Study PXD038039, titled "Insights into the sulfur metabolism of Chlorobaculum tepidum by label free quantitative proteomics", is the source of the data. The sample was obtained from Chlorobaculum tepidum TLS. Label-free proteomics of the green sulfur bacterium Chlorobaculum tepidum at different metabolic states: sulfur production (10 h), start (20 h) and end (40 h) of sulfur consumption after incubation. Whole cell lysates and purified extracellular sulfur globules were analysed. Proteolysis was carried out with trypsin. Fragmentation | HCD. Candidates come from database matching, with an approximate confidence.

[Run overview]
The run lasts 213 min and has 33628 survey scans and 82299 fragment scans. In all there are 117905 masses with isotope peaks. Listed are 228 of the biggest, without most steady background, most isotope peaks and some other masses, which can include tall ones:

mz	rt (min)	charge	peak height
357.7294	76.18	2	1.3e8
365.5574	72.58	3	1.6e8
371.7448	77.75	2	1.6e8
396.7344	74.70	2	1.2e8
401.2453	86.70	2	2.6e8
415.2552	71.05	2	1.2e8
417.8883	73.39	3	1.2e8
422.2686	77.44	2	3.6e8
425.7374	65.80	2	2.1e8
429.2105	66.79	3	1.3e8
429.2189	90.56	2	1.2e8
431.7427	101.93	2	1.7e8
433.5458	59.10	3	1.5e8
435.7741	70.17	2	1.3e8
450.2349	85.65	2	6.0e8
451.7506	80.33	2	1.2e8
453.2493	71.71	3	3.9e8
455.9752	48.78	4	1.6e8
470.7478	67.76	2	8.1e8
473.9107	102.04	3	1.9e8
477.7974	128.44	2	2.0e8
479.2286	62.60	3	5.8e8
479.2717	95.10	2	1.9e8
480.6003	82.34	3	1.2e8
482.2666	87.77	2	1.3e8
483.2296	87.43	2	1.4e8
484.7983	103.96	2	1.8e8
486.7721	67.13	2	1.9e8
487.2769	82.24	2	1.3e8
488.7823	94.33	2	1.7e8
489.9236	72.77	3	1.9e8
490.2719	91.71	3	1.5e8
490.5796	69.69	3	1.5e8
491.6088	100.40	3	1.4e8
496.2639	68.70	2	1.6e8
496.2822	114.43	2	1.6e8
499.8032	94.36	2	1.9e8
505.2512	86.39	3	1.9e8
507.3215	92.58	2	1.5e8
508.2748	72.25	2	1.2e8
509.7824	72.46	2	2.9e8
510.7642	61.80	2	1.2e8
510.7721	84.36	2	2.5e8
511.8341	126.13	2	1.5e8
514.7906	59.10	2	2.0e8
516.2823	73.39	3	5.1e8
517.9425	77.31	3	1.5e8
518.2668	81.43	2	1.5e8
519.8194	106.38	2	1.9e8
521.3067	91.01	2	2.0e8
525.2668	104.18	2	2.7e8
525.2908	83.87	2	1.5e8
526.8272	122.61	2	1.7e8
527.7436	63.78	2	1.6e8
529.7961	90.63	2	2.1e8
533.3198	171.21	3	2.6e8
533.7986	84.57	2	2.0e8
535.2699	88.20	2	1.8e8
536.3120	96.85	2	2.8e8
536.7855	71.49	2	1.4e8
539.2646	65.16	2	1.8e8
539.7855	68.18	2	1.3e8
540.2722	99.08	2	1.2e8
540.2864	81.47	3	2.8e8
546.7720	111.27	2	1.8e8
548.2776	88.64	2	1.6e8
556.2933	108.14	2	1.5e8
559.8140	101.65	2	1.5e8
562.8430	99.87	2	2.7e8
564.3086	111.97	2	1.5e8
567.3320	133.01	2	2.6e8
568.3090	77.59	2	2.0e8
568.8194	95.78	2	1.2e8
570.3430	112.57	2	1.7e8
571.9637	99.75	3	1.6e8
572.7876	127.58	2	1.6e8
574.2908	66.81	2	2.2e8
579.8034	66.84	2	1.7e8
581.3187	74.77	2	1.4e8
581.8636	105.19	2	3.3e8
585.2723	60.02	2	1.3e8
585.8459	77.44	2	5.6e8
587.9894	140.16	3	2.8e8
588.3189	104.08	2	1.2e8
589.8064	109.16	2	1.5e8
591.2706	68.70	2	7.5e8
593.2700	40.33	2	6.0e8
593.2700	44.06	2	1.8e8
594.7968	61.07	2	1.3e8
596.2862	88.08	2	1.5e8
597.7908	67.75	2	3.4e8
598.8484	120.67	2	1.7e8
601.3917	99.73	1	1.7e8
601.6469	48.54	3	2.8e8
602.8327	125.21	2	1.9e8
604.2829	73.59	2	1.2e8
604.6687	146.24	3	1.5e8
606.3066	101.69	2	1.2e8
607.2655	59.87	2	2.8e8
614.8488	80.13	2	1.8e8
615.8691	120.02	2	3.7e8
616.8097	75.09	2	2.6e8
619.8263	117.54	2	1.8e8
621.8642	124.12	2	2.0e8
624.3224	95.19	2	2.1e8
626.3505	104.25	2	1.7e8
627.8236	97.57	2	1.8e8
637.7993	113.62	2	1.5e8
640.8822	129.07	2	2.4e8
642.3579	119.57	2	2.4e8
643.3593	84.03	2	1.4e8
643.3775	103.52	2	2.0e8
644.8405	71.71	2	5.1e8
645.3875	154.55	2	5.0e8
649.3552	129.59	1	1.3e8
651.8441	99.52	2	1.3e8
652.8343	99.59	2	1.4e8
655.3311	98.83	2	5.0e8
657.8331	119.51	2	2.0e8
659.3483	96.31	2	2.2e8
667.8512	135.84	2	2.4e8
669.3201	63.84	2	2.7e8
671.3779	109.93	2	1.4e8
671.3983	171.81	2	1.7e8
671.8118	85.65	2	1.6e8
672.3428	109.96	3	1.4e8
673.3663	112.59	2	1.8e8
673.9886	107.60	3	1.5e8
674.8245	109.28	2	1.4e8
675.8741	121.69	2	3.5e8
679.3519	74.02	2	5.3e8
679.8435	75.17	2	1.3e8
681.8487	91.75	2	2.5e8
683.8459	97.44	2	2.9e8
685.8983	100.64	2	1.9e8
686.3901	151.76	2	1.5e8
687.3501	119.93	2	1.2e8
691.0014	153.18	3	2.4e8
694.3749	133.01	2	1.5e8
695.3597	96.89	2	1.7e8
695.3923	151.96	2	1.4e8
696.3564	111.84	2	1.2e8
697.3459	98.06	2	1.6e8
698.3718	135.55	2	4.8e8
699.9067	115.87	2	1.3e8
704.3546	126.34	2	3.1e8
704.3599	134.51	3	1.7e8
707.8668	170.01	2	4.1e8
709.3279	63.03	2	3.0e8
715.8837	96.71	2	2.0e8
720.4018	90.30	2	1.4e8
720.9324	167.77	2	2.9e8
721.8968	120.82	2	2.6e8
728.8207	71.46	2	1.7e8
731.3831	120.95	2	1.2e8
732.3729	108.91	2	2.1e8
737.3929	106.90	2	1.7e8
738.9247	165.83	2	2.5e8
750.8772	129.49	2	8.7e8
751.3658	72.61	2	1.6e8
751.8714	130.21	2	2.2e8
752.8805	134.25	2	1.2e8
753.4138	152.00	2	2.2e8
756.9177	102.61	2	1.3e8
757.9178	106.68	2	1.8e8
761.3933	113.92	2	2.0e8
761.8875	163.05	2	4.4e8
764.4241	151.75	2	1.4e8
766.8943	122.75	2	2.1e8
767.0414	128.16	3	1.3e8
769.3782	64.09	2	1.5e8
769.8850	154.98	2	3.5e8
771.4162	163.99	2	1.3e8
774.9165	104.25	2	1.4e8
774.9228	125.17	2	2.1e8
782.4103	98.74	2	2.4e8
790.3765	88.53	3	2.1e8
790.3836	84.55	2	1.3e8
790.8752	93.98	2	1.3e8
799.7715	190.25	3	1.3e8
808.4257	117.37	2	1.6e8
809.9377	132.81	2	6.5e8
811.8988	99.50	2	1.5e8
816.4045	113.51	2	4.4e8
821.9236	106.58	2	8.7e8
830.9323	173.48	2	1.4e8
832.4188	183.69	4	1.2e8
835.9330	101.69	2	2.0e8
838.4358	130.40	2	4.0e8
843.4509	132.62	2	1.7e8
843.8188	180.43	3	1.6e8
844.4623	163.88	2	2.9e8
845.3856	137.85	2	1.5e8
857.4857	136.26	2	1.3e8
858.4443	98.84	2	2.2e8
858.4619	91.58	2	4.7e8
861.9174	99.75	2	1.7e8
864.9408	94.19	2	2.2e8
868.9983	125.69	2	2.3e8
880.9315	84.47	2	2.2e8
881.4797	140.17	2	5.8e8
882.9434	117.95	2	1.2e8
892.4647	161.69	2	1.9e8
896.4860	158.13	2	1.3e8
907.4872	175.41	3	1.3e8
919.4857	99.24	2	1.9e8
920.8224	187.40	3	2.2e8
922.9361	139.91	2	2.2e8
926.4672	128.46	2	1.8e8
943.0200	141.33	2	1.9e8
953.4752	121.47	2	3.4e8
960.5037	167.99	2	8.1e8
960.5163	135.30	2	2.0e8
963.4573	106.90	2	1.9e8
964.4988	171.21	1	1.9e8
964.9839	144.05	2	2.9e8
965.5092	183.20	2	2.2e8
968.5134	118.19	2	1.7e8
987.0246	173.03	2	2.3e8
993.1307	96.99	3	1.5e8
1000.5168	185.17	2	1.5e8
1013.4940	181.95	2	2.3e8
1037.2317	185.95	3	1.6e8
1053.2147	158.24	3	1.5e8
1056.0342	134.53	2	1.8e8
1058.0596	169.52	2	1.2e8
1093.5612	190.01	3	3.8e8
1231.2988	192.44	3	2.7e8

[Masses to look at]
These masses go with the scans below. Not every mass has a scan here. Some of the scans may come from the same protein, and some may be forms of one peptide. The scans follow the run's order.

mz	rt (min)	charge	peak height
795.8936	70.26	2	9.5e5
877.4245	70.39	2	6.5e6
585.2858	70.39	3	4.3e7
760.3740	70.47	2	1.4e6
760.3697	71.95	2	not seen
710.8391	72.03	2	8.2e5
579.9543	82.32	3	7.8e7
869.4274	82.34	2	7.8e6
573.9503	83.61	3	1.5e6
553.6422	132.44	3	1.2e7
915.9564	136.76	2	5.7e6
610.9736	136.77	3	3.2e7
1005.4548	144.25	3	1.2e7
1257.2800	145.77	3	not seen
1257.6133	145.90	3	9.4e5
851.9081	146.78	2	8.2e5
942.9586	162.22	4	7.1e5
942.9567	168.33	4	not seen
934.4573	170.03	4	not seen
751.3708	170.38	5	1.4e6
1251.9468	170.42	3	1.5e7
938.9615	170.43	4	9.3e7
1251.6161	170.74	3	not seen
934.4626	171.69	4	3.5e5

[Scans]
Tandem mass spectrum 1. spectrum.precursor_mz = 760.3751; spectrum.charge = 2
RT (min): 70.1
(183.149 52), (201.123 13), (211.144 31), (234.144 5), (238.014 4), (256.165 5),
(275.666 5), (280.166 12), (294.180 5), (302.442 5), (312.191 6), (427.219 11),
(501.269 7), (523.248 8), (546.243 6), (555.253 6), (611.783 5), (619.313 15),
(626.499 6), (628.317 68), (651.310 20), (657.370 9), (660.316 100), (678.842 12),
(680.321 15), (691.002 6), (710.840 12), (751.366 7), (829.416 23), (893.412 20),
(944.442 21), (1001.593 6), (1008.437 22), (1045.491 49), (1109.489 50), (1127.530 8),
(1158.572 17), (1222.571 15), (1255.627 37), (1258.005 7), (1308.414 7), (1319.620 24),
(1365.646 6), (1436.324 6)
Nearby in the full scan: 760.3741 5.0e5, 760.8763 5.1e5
Assignment: VTPLTDGDRPM[+15.9949]SSK
Certainty: confident
Fragment matches: y12++ 660.316 | y12-CH4SO++ 628.317 | int PL-CO 183.149 | y10 1109.489 | y10-CH4SO 1045.491 | y12-CH4SO 1255.627 | int PL 211.144 | y12 1319.620 | y8-CH4SO 829.416 | y9 1008.437 | y9-CH4SO 944.442 | y8 893.412 | y12-H2O++ 651.310 | y11-CH4SO 1158.572 | y11 1222.571 | b2 201.123 | y13++ 710.840 | b3-H2O 280.166 | y13-CH4SO++ 678.842 | int PLTD 427.219 | y6-CH4SO 657.370 | y10-CH4SO++ 523.248 | precursor-H2O++ 751.366 | y5-CH4SO 501.269 | y10++ 555.253 | y10-H2O++ 546.243 | int TPL 312.191 | y11++ 611.783 | int TPL-H2O 294.180 | y2 234.144

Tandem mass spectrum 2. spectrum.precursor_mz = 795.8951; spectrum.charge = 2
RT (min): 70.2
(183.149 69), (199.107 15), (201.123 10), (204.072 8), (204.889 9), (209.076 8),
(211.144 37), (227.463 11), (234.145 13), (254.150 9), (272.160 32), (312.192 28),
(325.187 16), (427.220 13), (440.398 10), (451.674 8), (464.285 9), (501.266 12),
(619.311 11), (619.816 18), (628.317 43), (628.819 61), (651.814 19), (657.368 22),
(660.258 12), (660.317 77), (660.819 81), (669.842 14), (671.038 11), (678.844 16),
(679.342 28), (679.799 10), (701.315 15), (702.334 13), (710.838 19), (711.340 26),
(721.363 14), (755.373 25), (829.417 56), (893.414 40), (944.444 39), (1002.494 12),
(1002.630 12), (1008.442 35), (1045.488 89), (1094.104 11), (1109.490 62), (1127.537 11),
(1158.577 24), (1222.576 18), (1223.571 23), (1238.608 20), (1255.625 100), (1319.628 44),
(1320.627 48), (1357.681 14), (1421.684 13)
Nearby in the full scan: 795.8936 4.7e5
Relative to scan 1, the neutral mass is about 71.04 Da heavier. Shared peaks include scan 1's y2, y8, y9, y10, y11, y12, y12++ and y13++. Moved by the same mass: scan 1's b2 to 272.160 (b3 here).
Assignment: AVTPLTDGDRPM[+15.9949]SSK
Certainty: confident
Fragment matches: y12-CH4SO 1255.625 | y10-CH4SO 1045.488 | y12++ isotope 660.819 | y12++ 660.317 | y10 1109.490 | y12-CH4SO++ isotope 628.819 | y8-CH4SO 829.417 | y12 isotope 1320.627 | y12 1319.628 | y12-CH4SO++ 628.317 | y8 893.414 | y9-CH4SO 944.444 | y9 1008.442 | b3 272.160 | int TPL 312.192 | y13++ isotope 711.340 | y11-CH4SO 1158.577 | y11 isotope 1223.571 | y6-CH4SO 657.368 | y13++ 710.838 | y11 1222.576 | y13-CH4SO++ 678.844 | y6 721.363 | y13-NH3++ 702.334 | int PLTD 427.220 | y2 234.145 | y5-CH4SO 501.266 | b5-H2O 464.285 | b3-H2O 254.150

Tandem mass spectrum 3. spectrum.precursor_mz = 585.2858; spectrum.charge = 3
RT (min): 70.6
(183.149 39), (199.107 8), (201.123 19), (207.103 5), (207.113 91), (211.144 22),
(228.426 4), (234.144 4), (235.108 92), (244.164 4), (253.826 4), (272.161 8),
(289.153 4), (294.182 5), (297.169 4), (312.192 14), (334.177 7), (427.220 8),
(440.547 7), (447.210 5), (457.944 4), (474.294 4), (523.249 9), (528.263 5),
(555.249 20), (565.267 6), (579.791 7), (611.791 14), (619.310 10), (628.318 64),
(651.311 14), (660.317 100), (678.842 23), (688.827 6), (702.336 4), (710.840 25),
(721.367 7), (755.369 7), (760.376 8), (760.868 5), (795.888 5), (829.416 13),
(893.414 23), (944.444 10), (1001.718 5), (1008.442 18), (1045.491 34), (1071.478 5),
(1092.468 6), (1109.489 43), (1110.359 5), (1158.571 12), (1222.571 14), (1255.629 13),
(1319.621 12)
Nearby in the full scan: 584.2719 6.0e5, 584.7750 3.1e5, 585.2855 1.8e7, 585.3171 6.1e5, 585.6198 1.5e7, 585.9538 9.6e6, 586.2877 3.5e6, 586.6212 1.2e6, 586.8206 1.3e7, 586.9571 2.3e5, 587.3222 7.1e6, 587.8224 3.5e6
Compared with scan 2, the neutral mass is about 163.06 Da heavier. Recurring here: scan 2's y6, y8, y9, y10, y11, y12, y12++ and y13++.
Assignment: YAVTPLTDGDRPM[+15.9949]SSK
Certainty: confident
Fragment matches: y12++ 660.317 | b2 235.108 | a2 207.113 | y12-CH4SO++ 628.318 | y10 1109.489 | int PL-CO 183.149 | y10-CH4SO 1045.491 | y13++ 710.840 | y13-CH4SO++ 678.842 | y8 893.414 | int PL 211.144 | y10++ 555.249 | int VT 201.123 | y9 1008.442 | y11 1222.571 | y11++ 611.791 | int TPL 312.192 | y12-H2O++ 651.311 | y12-CH4SO 1255.629 | y8-CH4SO 829.416 | y11-CH4SO 1158.571 | y12 1319.621 | y9-CH4SO 944.444 | y10-CH4SO++ 523.249 | int PLTD 427.220 | y14++ 760.376 | int TP 199.107 | int AVT 272.161 | y11-CH4SO++ 579.791 | b3 334.177 | y6 721.367 | y10-NH3 1092.468 | y5 565.267 | y15++ 795.888 | y8++ 447.210 | int TPL-H2O 294.182 | y2 234.144

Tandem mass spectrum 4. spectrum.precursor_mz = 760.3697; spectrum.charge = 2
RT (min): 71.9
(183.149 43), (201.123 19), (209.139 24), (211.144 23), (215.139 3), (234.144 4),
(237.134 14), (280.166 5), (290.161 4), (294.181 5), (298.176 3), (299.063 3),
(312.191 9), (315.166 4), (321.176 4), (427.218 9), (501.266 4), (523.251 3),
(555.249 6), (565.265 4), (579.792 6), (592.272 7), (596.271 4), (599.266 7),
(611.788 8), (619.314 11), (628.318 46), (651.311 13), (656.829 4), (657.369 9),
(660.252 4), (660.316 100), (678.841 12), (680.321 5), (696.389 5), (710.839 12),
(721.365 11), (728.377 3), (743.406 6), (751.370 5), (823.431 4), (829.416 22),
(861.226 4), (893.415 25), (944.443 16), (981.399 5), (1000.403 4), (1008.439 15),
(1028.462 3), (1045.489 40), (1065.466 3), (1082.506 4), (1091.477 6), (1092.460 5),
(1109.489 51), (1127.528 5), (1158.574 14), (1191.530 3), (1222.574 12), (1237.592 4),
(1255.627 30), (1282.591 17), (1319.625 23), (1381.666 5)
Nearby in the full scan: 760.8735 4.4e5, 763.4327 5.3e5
The same precursor as scan 1, but 2 min later. Shared peaks include scan 1's y9, y10, y10++, y11, y11++, y12, y12++ and y13++.
Assignment: VTPLTDGDRPM[+15.9949]SSK
Certainty: fairly confident
Fragment matches: y12++ 660.316 | y10 1109.489 | y12-CH4SO++ 628.318 | int PL-CO 183.149 | y10-CH4SO 1045.489 | y12-CH4SO 1255.627 | y8 893.415 | y12 1319.625 | int PL 211.144 | y8-CH4SO 829.416 | b2 201.123 | y9-CH4SO 944.443 | y9 1008.439 | y11-CH4SO 1158.574 | y12-H2O++ 651.311 | y11 1222.574 | y13++ 710.839 | y13-CH4SO++ 678.841 | y6 721.365 | int PLTD 427.218 | int TPL 312.191 | y6-CH4SO 657.369 | y11++ 611.788 | int PLTDGD 599.266 | y10++ 555.249 | y10-H2O 1091.477 | y11-CH4SO++ 579.792 | precursor-H2O++ 751.370 | y10-NH3 1092.460 | int TPL-H2O 294.181 | b3-H2O 280.166 | y5 565.265 | y3 321.176 | y2 234.144 | y5-CH4SO 501.266 | y10-CH4SO++ 523.251 | b3 298.176 | precursor-CH4SO++ 728.377 | int LT 215.139

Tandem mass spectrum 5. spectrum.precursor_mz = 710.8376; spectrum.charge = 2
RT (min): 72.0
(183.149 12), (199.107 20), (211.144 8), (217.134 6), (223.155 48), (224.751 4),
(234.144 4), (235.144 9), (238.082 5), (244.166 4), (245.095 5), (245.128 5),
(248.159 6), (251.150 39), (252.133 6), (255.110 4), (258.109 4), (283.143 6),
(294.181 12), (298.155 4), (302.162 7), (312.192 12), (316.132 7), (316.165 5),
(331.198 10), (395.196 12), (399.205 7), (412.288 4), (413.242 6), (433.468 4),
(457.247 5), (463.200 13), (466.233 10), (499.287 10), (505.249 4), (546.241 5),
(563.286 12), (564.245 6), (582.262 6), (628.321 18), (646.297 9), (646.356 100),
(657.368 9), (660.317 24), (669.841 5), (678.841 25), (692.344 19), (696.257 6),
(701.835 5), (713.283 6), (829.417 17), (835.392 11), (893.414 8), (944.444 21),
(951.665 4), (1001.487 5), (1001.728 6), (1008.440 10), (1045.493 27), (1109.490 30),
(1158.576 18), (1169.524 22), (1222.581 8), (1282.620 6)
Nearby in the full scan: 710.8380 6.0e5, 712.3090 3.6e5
Compared with scan 4, the neutral mass is about 99.06 Da lighter. Shared peaks include that scan's y2, y8, y9, y10, y11 and y12++. Shifted by that mass: scan 4's b3 to 199.107 (b2 here).
Assignment: TPLTDGDRPM[+15.9949]SSK
Certainty: confident
Fragment matches: y10 1109.490 | y10-CH4SO 1045.493 | precursor-CH4SO++ 678.841 | y12++ 660.317 | b11-H2O 1169.524 | y9-CH4SO 944.444 | b2 199.107 | y12-CH4SO++ 628.321 | y11-CH4SO 1158.576 | y8-CH4SO 829.417 | b3-H2O 294.181 | b3 312.192 | y9 1008.440 | y6-CH4SO 657.368 | y11 1222.581 | y8 893.414 | b4 413.242 | y10-H2O++ 546.241 | precursor-H2O++ 701.835 | y2 234.144

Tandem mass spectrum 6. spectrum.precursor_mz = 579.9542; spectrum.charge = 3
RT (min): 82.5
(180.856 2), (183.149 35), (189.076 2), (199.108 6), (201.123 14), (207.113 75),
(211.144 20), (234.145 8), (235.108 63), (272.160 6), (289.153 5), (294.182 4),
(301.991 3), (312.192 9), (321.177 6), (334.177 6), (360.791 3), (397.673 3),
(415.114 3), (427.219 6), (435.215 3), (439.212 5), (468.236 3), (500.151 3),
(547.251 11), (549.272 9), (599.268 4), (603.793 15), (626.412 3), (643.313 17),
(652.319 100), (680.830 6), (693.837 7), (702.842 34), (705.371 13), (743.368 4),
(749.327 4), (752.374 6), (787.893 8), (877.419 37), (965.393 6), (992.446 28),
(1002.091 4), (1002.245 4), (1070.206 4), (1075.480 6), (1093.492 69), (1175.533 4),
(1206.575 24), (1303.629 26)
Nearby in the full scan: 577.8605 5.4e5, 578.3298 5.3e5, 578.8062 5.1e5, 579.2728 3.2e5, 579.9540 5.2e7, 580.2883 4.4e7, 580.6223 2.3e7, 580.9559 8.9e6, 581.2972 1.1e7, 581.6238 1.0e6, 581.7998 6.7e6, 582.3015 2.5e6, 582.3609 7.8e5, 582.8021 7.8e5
Relative to scan 3, the neutral mass is about 15.99 Da lighter. Shared peaks include scan 3's b2, b3 and y2. Shifted by that mass, divided by the ion's charge: that scan's y5 to 549.272, y6 to 705.371, y8 to 877.419, y8++ to 439.212, y9 to 992.446.
Assignment: YAVTPLTDGDRPMSSK
Certainty: confident
Fragment matches: y12++ 652.319 | a2 207.113 | y10 1093.492 | b2 235.108 | y8 877.419 | int PL-CO 183.149 | y13++ 702.842 | y9 992.446 | y12 1303.629 | y11 1206.575 | int PL 211.144 | y12-H2O++ 643.313 | y11++ 603.793 | int VT 201.123 | y6 705.371 | y10++ 547.251 | int TPL 312.192 | y5 549.272 | y2 234.145 | y15++ 787.893 | y13-H2O++ 693.837 | b3 334.177 | int TP 199.108 | y3 321.177 | y14++ 752.374 | int AVT 272.160 | y10-H2O 1075.480 | int PLTD 427.219 | y8++ 439.212 | int TPL-H2O 294.182 | int PLTDGD 599.268 | y14-H2O++ 743.368

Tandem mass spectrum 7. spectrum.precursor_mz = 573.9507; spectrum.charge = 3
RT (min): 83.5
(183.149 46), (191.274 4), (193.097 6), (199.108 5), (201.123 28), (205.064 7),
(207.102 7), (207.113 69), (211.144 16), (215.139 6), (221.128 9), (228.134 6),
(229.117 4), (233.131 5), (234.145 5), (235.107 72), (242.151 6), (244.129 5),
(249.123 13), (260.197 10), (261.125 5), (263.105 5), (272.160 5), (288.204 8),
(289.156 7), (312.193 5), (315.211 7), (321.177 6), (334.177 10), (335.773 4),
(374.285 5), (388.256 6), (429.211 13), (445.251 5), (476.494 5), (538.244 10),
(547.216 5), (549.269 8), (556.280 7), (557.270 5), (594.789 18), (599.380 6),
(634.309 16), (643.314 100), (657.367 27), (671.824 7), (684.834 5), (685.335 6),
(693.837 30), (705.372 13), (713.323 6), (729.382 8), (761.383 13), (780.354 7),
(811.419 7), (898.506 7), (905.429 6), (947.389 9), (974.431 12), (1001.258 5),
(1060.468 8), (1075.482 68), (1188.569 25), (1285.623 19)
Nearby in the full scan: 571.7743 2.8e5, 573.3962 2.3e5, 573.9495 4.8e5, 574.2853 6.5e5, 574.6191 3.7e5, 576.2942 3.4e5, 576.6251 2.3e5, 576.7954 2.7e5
Assignment: YAVTPLTD[-18.0106]GDRPMSSK
Certainty: tentative
Close rivals: YAVTPLTDGD[-18.0106]RPMSSK (tentative)
Same sequence; the site is what is uncertain.
Fragment matches (top candidate): y12++ 643.314 | b2 235.107 | a2 207.113 | y10 1075.482 | int PL-CO 183.149 | y13++ 693.837 | int VT 201.123 | y11 1188.569 | y12 1285.623 | y11++ 594.789 | int PL 211.144 | y12-H2O++ 634.309 | y6 705.372 | y9 974.431 | b3 334.177 | y10++ 538.244 | y5 549.269 | int LT 215.139 | y3 321.177 | y13-H2O++ isotope 685.335 | y13-H2O++ 684.834 | int TPL 312.193 | y2 234.145 | int AVT 272.160 | int TP 199.108

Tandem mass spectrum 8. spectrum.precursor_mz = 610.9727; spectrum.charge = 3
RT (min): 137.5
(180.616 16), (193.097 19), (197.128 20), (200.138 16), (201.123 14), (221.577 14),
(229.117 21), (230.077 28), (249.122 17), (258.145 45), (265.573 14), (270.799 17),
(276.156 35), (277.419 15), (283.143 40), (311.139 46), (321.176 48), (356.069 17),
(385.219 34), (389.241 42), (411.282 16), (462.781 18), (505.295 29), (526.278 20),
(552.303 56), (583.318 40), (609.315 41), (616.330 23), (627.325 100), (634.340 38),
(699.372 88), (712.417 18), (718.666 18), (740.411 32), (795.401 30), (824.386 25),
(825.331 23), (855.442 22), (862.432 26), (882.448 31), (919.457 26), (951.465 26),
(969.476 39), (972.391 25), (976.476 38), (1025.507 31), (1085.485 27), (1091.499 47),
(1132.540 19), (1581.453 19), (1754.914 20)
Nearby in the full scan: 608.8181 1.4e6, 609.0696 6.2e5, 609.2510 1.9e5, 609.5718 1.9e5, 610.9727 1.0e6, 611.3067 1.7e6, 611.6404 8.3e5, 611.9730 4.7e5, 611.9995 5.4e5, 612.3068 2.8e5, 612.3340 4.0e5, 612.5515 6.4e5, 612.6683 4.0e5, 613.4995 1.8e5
Assignment: KPGGWTLDGGYFYIEK
Certainty: confident
Fragment matches: b6 627.325 | y5 699.372 | y4 552.303 | y9 1091.499 | int YF 311.139 | y2-H2O 258.145 | y3 389.241 | b6-H2O 609.315 | int YF-CO 283.143 | b10 969.476 | y8 976.476 | y2 276.156 | b7 740.411 | int DGG 230.077 | y6 862.432 | b10-H2O 951.465 | y7 919.457 | b8 855.442 | int LD 229.117 | b5 526.278 | b11 1132.540 | a7 712.417 | int LD-CO 201.123

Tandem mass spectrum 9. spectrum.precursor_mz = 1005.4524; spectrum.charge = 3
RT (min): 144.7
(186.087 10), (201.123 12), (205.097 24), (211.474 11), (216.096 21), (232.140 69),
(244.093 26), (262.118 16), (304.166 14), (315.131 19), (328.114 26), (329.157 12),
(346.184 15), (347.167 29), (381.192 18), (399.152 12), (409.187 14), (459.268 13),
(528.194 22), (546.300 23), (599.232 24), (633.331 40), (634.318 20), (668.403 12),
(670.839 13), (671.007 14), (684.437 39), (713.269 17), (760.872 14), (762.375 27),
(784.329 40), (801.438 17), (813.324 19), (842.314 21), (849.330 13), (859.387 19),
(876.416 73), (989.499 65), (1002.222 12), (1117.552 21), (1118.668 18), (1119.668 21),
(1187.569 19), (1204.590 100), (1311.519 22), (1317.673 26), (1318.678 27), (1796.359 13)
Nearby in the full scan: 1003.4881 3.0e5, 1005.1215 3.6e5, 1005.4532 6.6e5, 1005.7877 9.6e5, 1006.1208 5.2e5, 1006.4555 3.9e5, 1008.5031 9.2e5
Assignment: none found
Seems to contain ions of: GFGFVEM[+15.9949]PDDAEANEAISQLNESSLNGR (3+, m/z 1005.12): b2 205.097 | y2 232.140 | b3 262.118 | y3 346.184 | b4 409.187 | y4 459.268 | y5 546.300 | y6 633.331 | y7 762.375 | b7 784.329 | y8 876.416 | y9 989.499 | y10 1117.552 | y11 1204.590 | b12 1311.519 | y12 1317.673

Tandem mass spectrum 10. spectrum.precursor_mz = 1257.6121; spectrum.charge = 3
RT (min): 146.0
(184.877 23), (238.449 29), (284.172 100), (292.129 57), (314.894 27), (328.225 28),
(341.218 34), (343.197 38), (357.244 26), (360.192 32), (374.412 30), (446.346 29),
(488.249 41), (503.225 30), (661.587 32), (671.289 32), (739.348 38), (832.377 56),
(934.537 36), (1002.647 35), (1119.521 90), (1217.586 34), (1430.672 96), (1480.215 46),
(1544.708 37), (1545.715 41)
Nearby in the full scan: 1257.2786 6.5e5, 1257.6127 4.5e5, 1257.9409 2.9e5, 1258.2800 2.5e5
Assignment: IGATYQLVQNM[+15.9949]TLGATYFHVNPVDSSLTGSTSDHK selected as M+2
Certainty: tentative
Fragment matches: y2 284.172 | y14 1430.672 | y11 1119.521 | int YQ 292.129 | y8 832.377 | y15 isotope 1545.715 | b5-H2O 488.249 | b4 343.197 | y15 1544.708 | b11-H2O 1217.586 | int QLV 341.218

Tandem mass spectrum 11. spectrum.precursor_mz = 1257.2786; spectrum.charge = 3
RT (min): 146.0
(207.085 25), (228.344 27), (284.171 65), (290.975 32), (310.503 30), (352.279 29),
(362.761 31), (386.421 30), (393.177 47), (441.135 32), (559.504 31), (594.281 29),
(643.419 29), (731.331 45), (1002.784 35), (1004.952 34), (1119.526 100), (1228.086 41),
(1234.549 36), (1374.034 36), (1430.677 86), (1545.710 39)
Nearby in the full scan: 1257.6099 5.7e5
Assignment: IGATYQLVQNM[+15.9949]TLGATYFHVNPVDSSLTGSTSDHK selected as M+1
Certainty: tentative
Close rivals: IGATYQLVQNM[+15.9949]TLGATYFHVN[+0.9840]PVDSSLTGSTSDHK (doubtful)
The 1 Da shift has two readings: isotope or deamidation.
Fragment matches (top candidate): y11 1119.526 | y14 1430.677 | y2 284.171 | int TYQ 393.177 | y7 731.331 | y12 1234.549

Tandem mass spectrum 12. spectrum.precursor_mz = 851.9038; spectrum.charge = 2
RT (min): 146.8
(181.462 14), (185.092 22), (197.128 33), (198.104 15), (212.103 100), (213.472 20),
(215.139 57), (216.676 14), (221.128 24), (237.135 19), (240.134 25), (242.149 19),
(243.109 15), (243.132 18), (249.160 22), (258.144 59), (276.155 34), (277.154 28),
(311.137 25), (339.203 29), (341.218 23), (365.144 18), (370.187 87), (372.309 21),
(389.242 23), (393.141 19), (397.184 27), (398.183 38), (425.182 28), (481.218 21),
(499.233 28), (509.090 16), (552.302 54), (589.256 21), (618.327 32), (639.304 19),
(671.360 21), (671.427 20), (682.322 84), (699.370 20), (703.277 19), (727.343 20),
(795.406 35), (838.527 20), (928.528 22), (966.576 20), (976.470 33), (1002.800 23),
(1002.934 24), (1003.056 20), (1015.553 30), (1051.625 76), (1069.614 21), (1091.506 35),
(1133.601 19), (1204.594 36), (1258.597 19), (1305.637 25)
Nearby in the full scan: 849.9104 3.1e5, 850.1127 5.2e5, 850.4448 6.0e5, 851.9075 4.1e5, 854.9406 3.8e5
Compared with scan 8, this peptide measures about 128.10 Da lighter. The peaks in common include that scan's y2, y3, y4, y5, y8 and y9. Moved by the same mass: scan 8's b5 to 398.183 (b4 here), b6 to 499.233 (b5 here), b8 to 727.343 (b7 here).
Assignment: PGGWTLDGGYFYIEK
Certainty: fairly confident
Fragment matches: b3 212.103 | a4 370.187 | y2-H2O 258.144 | y4 552.302 | b4 398.183 | y10 1204.594 | y9 1091.506 | y2 276.155 | y8 976.470 | int GGYF 425.182 | b5 499.233 | y11 1305.637 | y3 389.242 | b5-H2O 481.218 | b7 727.343 | y5 699.370 | int DGGY 393.141

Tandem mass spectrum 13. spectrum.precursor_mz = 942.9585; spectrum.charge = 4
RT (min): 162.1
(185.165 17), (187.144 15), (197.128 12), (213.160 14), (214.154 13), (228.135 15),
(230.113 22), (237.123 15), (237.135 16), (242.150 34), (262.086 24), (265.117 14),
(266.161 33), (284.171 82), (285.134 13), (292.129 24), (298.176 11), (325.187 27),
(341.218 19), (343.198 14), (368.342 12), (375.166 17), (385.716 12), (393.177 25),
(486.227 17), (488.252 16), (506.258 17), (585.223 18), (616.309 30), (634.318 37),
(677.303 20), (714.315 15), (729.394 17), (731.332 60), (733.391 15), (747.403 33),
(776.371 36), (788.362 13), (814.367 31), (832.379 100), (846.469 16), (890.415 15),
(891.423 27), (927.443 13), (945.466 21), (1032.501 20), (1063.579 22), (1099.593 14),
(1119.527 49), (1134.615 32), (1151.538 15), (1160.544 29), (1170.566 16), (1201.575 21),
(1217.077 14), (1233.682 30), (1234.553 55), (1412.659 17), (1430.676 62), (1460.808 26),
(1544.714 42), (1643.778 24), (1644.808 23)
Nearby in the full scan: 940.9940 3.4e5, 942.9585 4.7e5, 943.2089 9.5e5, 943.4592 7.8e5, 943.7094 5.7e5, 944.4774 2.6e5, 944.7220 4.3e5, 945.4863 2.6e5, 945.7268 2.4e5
Assignment: IGATYQLVQNM[+15.9949]TLGATYFHVNPVDSSLTGSTSDHK
Certainty: confident
Fragment matches: y8 832.379 | y2 284.171 | y14 1430.676 | y7 731.332 | y12 1234.553 | y11 1119.527 | y15 1544.714 | b6 634.318 | b3 242.150 | y2-H2O 266.161 | b7 747.403 | y8-H2O 814.367 | b6-H2O 616.309 | y22++ 1160.544 | b4-H2O 325.187 | int TYQ 393.177 | int NM[+15.9949] 262.086 | int YQ 292.129 | y16 1643.778 | int GAT 230.113 | y9 945.466 | y10 1032.501 | int QLV 341.218 | int TYQ-H2O 375.166 | b7-H2O 729.394 | int LV-CO 185.165 | b5 506.258 | y4 486.227 | b5-H2O 488.252 | int HV 237.135 | b8 846.469 | y22-H2O++ 1151.538 | int TY-CO 237.123 | int VQ 228.135 | int LV 213.160 | b4 343.198 | y23++ 1217.077 | int TY 265.117 | y5-H2O++ 285.134 | a3 214.154 | y9-H2O 927.443 | int PV 197.128

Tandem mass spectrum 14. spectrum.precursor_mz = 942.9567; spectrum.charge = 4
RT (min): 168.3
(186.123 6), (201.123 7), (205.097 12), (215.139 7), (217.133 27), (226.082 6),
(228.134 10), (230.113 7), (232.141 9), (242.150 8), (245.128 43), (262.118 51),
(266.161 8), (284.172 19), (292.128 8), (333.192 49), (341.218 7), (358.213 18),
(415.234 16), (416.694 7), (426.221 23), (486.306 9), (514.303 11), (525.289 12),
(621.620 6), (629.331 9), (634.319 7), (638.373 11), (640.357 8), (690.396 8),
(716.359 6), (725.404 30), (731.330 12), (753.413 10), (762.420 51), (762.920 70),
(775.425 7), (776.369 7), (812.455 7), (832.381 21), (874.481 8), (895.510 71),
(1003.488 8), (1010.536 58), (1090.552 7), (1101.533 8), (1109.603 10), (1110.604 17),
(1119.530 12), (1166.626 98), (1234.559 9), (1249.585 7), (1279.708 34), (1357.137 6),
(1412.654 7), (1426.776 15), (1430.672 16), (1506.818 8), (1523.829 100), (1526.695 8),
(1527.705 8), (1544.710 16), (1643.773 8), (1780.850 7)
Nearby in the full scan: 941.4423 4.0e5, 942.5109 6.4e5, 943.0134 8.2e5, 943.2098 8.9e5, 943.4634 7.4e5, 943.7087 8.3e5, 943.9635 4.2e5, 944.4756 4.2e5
The same precursor as scan 13, but 6 min later. Recurring here: scan 13's y2, y7, y8, y11, y12, y14, y15 and y16.
Assignment: IGATYQLVQNM[+15.9949]TLGATYFHVNPVDSSLTGSTSDHK
Certainty: fairly confident
Fragment matches: y8 832.381 | y2 284.172 | y15 1544.710 | y14 1430.672 | y11 1119.530 | y7 731.330 | y12 1234.559 | b3 242.150 | y2-H2O 266.161 | y16 1643.773 | y15-NH3 1527.705 | y15-H2O 1526.695 | b6 634.319 | y14-H2O 1412.654 | y8++ 416.694 | y17 1780.850

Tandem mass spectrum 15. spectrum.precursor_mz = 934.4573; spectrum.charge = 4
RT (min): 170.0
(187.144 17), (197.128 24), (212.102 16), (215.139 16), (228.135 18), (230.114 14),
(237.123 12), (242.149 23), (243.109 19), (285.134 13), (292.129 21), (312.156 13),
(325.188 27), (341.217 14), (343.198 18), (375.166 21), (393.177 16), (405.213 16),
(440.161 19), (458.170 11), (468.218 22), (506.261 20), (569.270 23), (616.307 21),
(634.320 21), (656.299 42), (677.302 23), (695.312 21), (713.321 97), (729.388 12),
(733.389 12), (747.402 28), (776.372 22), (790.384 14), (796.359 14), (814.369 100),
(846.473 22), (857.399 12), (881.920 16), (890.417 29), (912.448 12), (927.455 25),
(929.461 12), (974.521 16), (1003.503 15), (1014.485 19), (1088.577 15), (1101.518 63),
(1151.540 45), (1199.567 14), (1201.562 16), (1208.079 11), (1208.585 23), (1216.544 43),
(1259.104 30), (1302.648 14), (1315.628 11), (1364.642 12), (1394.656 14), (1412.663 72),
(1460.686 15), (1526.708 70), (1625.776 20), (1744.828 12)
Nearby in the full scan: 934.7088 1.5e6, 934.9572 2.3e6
Relative to scan 13, the neutral mass is about 34.00 Da lighter. The peaks in common include scan 13's b3, b4, b5, b6, b7 and b8.
Assignment: IGATYQLVQNMTLGATYFHVNPVDSSLTGSTSD[-18.0106]HK
Certainty: tentative
Close rivals: IGATYQLVQNMTLGATYFHVNPVDSSLTGSTS[-18.0106]DHK (doubtful); IGATYQLVQNMTLGATYFHVNPVDSSLTGST[-18.0106]SDHK (doubtful)
Same sequence; the site is what is uncertain.
Fragment matches (top candidate): y8 814.369 | y7 713.321 | y14 1412.663 | y15 1526.708 | y11 1101.518 | y22++ 1151.540 | y12 1216.544 | y6 656.299 | b7 747.402 | b4-H2O 325.188 | y9 927.455 | int PV 197.128 | y5 569.270 | b3 242.149 | y23++ isotope 1208.585 | y4 468.218 | b8 846.473 | int TYQ-H2O 375.166 | y7-H2O 695.312 | int YQ 292.129 | b6 634.320 | b6-H2O 616.307 | b5 506.261 | y16 1625.776 | int QN 243.109 | y10 1014.485 | int VQ 228.135 | b4 343.198 | int TL-CO 187.144 | y17++ 881.920 | int TYQ 393.177 | int NP 212.102 | b9 974.521 | int YQL 405.213 | int TL 215.139 | b10 1088.577 | b12-H2O 1302.648 | int GAT 230.114 | y14-H2O 1394.656 | y8-H2O 796.359 | y23-NH3++ 1199.567 | int QLV 341.217 | int PVD 312.156 | y5++ 285.134 | b7-H2O 729.388 | y17-H2O 1744.828 | y23++ 1208.079

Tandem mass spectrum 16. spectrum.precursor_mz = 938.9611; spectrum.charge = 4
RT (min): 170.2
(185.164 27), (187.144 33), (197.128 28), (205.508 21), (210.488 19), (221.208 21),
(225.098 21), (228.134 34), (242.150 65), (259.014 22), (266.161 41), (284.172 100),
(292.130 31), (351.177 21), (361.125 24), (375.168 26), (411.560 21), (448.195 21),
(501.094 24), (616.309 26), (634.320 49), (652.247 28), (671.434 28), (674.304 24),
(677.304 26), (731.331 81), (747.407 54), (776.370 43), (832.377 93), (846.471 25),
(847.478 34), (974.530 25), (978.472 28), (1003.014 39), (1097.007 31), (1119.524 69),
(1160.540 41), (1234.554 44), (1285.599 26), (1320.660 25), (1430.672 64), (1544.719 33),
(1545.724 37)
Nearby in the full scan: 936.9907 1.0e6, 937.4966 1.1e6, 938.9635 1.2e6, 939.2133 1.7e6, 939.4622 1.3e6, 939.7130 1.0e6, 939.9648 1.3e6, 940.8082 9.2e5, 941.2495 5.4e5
Compared with scan 14, this peptide measures about 15.98 Da lighter. The peaks in common include that scan's b6, y2, y7, y8, y11, y12, y14 and y15.
Assignment: IGATYQLVQNMTLGATYFHVNPVDSSLTGSTSDHK
Certainty: fairly confident
Fragment matches: y2 284.172 | y8 832.377 | y7 731.331 | y11 1119.524 | b3 242.150 | y14 1430.672 | b7 747.407 | b6 634.320 | y12 1234.554 | y22++ 1160.540 | y2-H2O 266.161 | y15 isotope 1545.724 | int VQ 228.134 | y15 1544.719 | int YQ 292.130 | int PV 197.128 | b6-H2O 616.309 | b8 846.471 | b12 1320.660 | b9 974.530 | y6 674.304 | int HVN 351.177 | int YFH 448.195

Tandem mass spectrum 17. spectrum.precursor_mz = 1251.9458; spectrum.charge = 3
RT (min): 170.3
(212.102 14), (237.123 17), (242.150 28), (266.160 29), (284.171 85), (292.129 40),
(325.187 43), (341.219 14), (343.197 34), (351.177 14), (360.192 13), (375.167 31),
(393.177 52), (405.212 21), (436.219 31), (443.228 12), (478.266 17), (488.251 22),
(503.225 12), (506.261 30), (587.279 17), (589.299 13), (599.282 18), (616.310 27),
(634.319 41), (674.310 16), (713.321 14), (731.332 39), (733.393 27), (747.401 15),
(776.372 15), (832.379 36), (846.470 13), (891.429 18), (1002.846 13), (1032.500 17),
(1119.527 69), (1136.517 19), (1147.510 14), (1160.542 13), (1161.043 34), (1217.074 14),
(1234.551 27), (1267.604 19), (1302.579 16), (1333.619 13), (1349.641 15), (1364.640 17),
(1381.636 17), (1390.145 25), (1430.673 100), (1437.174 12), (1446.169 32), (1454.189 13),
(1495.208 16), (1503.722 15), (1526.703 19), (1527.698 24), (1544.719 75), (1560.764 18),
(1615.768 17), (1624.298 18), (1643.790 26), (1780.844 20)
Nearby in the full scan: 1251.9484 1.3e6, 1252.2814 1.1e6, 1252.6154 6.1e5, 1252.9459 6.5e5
Assignment: IGATYQLVQNMTLGATYFHVNPVDSSLTGSTSDHK selected as M+1
Certainty: confident
Fragment matches: y14 1430.673 | y2 284.171 | y15 1544.719 | y11 1119.527 | int TYQ 393.177 | b4-H2O 325.187 | b6 634.319 | int YQ 292.129 | y7 731.332 | y8 832.379 | y22++ isotope 1161.043 | b4 343.197 | int TYQ-H2O 375.167 | b5 506.261 | y2-H2O 266.160 | b3 242.150 | b6-H2O 616.310 | y12 1234.551 | y16 1643.790 | y26++ 1390.145 | y15-NH3 1527.698 | b5-H2O 488.251 | int YQL 405.212 | y17 1780.844 | y24++ 1267.604 | y15-H2O 1526.703 | y30++ 1624.298 | y30-NH3++ 1615.768 | y26-NH3++ 1381.636 | y5 587.279 | a5 478.266 | y10 1032.500 | y28-NH3++ 1495.208 | y6 674.310 | b7 747.401 | y28++ 1503.722 | int QLV 341.219 | y7-H2O 713.321 | int NP 212.102 | int HVN 351.177 | y22++ 1160.542 | y13 1333.619 | y27++ 1454.189 | b8 846.470

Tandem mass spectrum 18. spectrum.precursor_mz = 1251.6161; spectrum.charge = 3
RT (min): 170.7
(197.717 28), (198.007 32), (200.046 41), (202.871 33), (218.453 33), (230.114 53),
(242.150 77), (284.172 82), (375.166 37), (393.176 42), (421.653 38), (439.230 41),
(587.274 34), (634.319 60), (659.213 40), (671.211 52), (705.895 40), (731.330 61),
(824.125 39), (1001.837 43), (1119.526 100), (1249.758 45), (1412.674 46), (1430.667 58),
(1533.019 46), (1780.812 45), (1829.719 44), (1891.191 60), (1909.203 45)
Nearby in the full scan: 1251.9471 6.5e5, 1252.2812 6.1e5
The same neutral mass as scan 16, at another charge. Recurring here: scan 16's b3, b6, y2, y7, y11 and y14.
Assignment: IGATYQLVQNMTLGATYFHVNPVDSSLTGSTSDHK
Certainty: tentative
Fragment matches: y11 1119.526 | y2 284.172 | b3 242.150 | y7 731.330 | b6 634.319 | y14 1430.667 | int GAT 230.114 | y14-H2O 1412.674 | int TYQ 393.176 | int TYQ-H2O 375.166 | y5 587.274

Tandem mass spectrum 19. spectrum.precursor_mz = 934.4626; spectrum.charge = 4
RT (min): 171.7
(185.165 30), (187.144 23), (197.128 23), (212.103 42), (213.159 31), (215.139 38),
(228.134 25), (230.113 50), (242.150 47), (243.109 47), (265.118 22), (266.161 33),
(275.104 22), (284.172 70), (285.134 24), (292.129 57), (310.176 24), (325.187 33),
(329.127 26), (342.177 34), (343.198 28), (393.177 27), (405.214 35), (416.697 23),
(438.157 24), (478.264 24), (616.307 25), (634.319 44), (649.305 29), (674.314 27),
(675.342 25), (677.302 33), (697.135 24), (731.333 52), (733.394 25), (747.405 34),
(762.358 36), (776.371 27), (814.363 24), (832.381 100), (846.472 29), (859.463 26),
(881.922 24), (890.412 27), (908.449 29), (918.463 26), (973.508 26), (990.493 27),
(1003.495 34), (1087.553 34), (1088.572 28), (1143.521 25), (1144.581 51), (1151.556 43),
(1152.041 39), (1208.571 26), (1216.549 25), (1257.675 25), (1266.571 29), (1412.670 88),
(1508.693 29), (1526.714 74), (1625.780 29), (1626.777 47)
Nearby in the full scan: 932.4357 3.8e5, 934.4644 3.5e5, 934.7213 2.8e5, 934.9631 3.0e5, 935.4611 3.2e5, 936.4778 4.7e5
Assignment: IGATYQLVQNMTLGATYFHVNPVD[-18.0106]SSLTGSTSDHK
Certainty: doubtful
Close rivals: IGATYQLVQNMTLGATYFHVNPVDS[-18.0106]SLTGSTSDHK (doubtful); IGATYQLVQNMTLGATYFHVNPVDSS[-18.0106]LTGSTSDHK (doubtful)
Same sequence; the site is what is uncertain.
Fragment matches (top candidate): y8 832.381 | y14 1412.670 | y15 1526.714 | y2 284.172 | int YQ 292.129 | y7 731.333 | int GAT 230.113 | int QN 243.109 | b3 242.150 | y16 isotope 1626.777 | b6 634.319 | int NP 212.103 | int TL 215.139 | int YQL 405.214 | int VQN 342.177 | b7 747.405 | b4-H2O 325.187 | y2-H2O 266.161 | int LV 213.159 | int LV-CO 185.165 | y13-H2O++ 649.305 | b8 846.472 | y15-H2O 1508.693 | y16 1625.780 | b10 1088.572 | b4 343.198 | y6 674.314 | int TYQ 393.177 | b6-H2O 616.307 | y12 1216.549 | int VQ 228.134 | y8-H2O 814.363 | y17++ 881.922 | y5-H2O++ 285.134 | y8++ 416.697 | int TL-CO 187.144 | int PV 197.128 | int TY 265.118

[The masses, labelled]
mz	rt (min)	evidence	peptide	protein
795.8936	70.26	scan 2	AVTPLTDGDRPM[+15.9949]SSK	Porin domain-containing protein (Q8KE01)
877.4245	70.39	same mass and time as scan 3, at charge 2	YAVTPLTDGDRPM[+15.9949]SSK	Porin domain-containing protein (Q8KE01)
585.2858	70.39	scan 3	YAVTPLTDGDRPM[+15.9949]SSK	Porin domain-containing protein (Q8KE01)
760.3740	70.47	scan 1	VTPLTDGDRPM[+15.9949]SSK	Porin domain-containing protein (Q8KE01)
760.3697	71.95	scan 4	VTPLTDGDRPM[+15.9949]SSK	Porin domain-containing protein (Q8KE01)
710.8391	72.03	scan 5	TPLTDGDRPM[+15.9949]SSK	Porin domain-containing protein (Q8KE01)
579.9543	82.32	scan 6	YAVTPLTDGDRPMSSK	Porin domain-containing protein (Q8KE01)
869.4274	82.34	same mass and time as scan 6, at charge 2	YAVTPLTDGDRPMSSK	Porin domain-containing protein (Q8KE01)
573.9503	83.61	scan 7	YAVTPLTD[-18.0106]GDRPMSSK (site uncertain)	Porin domain-containing protein (Q8KE01)
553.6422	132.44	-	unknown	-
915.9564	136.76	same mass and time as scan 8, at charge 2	KPGGWTLDGGYFYIEK	Porin domain-containing protein (Q8KE01)
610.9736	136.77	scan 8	KPGGWTLDGGYFYIEK	Porin domain-containing protein (Q8KE01)
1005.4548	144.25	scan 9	unknown	-
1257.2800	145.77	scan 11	IGATYQLVQNM[+15.9949]TLGATYFHVNPVDSSLTGSTSDHK selected as M+1 (uncertain)	Porin domain-containing protein (Q8KE01), if the peptide is right
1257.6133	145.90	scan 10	IGATYQLVQNM[+15.9949]TLGATYFHVNPVDSSLTGSTSDHK selected as M+2 (uncertain)	Porin domain-containing protein (Q8KE01), if the peptide is right
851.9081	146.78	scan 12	PGGWTLDGGYFYIEK	Porin domain-containing protein (Q8KE01)
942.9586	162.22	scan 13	IGATYQLVQNM[+15.9949]TLGATYFHVNPVDSSLTGSTSDHK	Porin domain-containing protein (Q8KE01)
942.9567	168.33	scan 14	IGATYQLVQNM[+15.9949]TLGATYFHVNPVDSSLTGSTSDHK	Porin domain-containing protein (Q8KE01)
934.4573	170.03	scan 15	IGATYQLVQNMTLGATYFHVNPVDSSLTGSTSD[-18.0106]HK (site uncertain)	Porin domain-containing protein (Q8KE01)
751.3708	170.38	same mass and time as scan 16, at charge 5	IGATYQLVQNMTLGATYFHVNPVDSSLTGSTSDHK	Porin domain-containing protein (Q8KE01)
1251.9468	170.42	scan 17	IGATYQLVQNMTLGATYFHVNPVDSSLTGSTSDHK selected as M+1	Porin domain-containing protein (Q8KE01)
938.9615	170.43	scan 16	IGATYQLVQNMTLGATYFHVNPVDSSLTGSTSDHK	Porin domain-containing protein (Q8KE01)
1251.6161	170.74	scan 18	IGATYQLVQNMTLGATYFHVNPVDSSLTGSTSDHK (uncertain)	Porin domain-containing protein (Q8KE01), if the peptide is right
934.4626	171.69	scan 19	IGATYQLVQNMTLGATYFHVNPVD[-18.0106]SSLTGSTSDHK (only a guess)	Porin domain-containing protein (Q8KE01), if the peptide is right

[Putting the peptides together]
- Scans 1, 2, 3, 4, 5, 6, 7, 8, 12, 13, 14, 15, 16 and 17: 7 peptides of Porin domain-containing protein (CT0893, Q8KE01). These scans cover residues 302-333 and 343-377 of its 388 residues. Scans 10, 11, 18 and 19 may belong here too.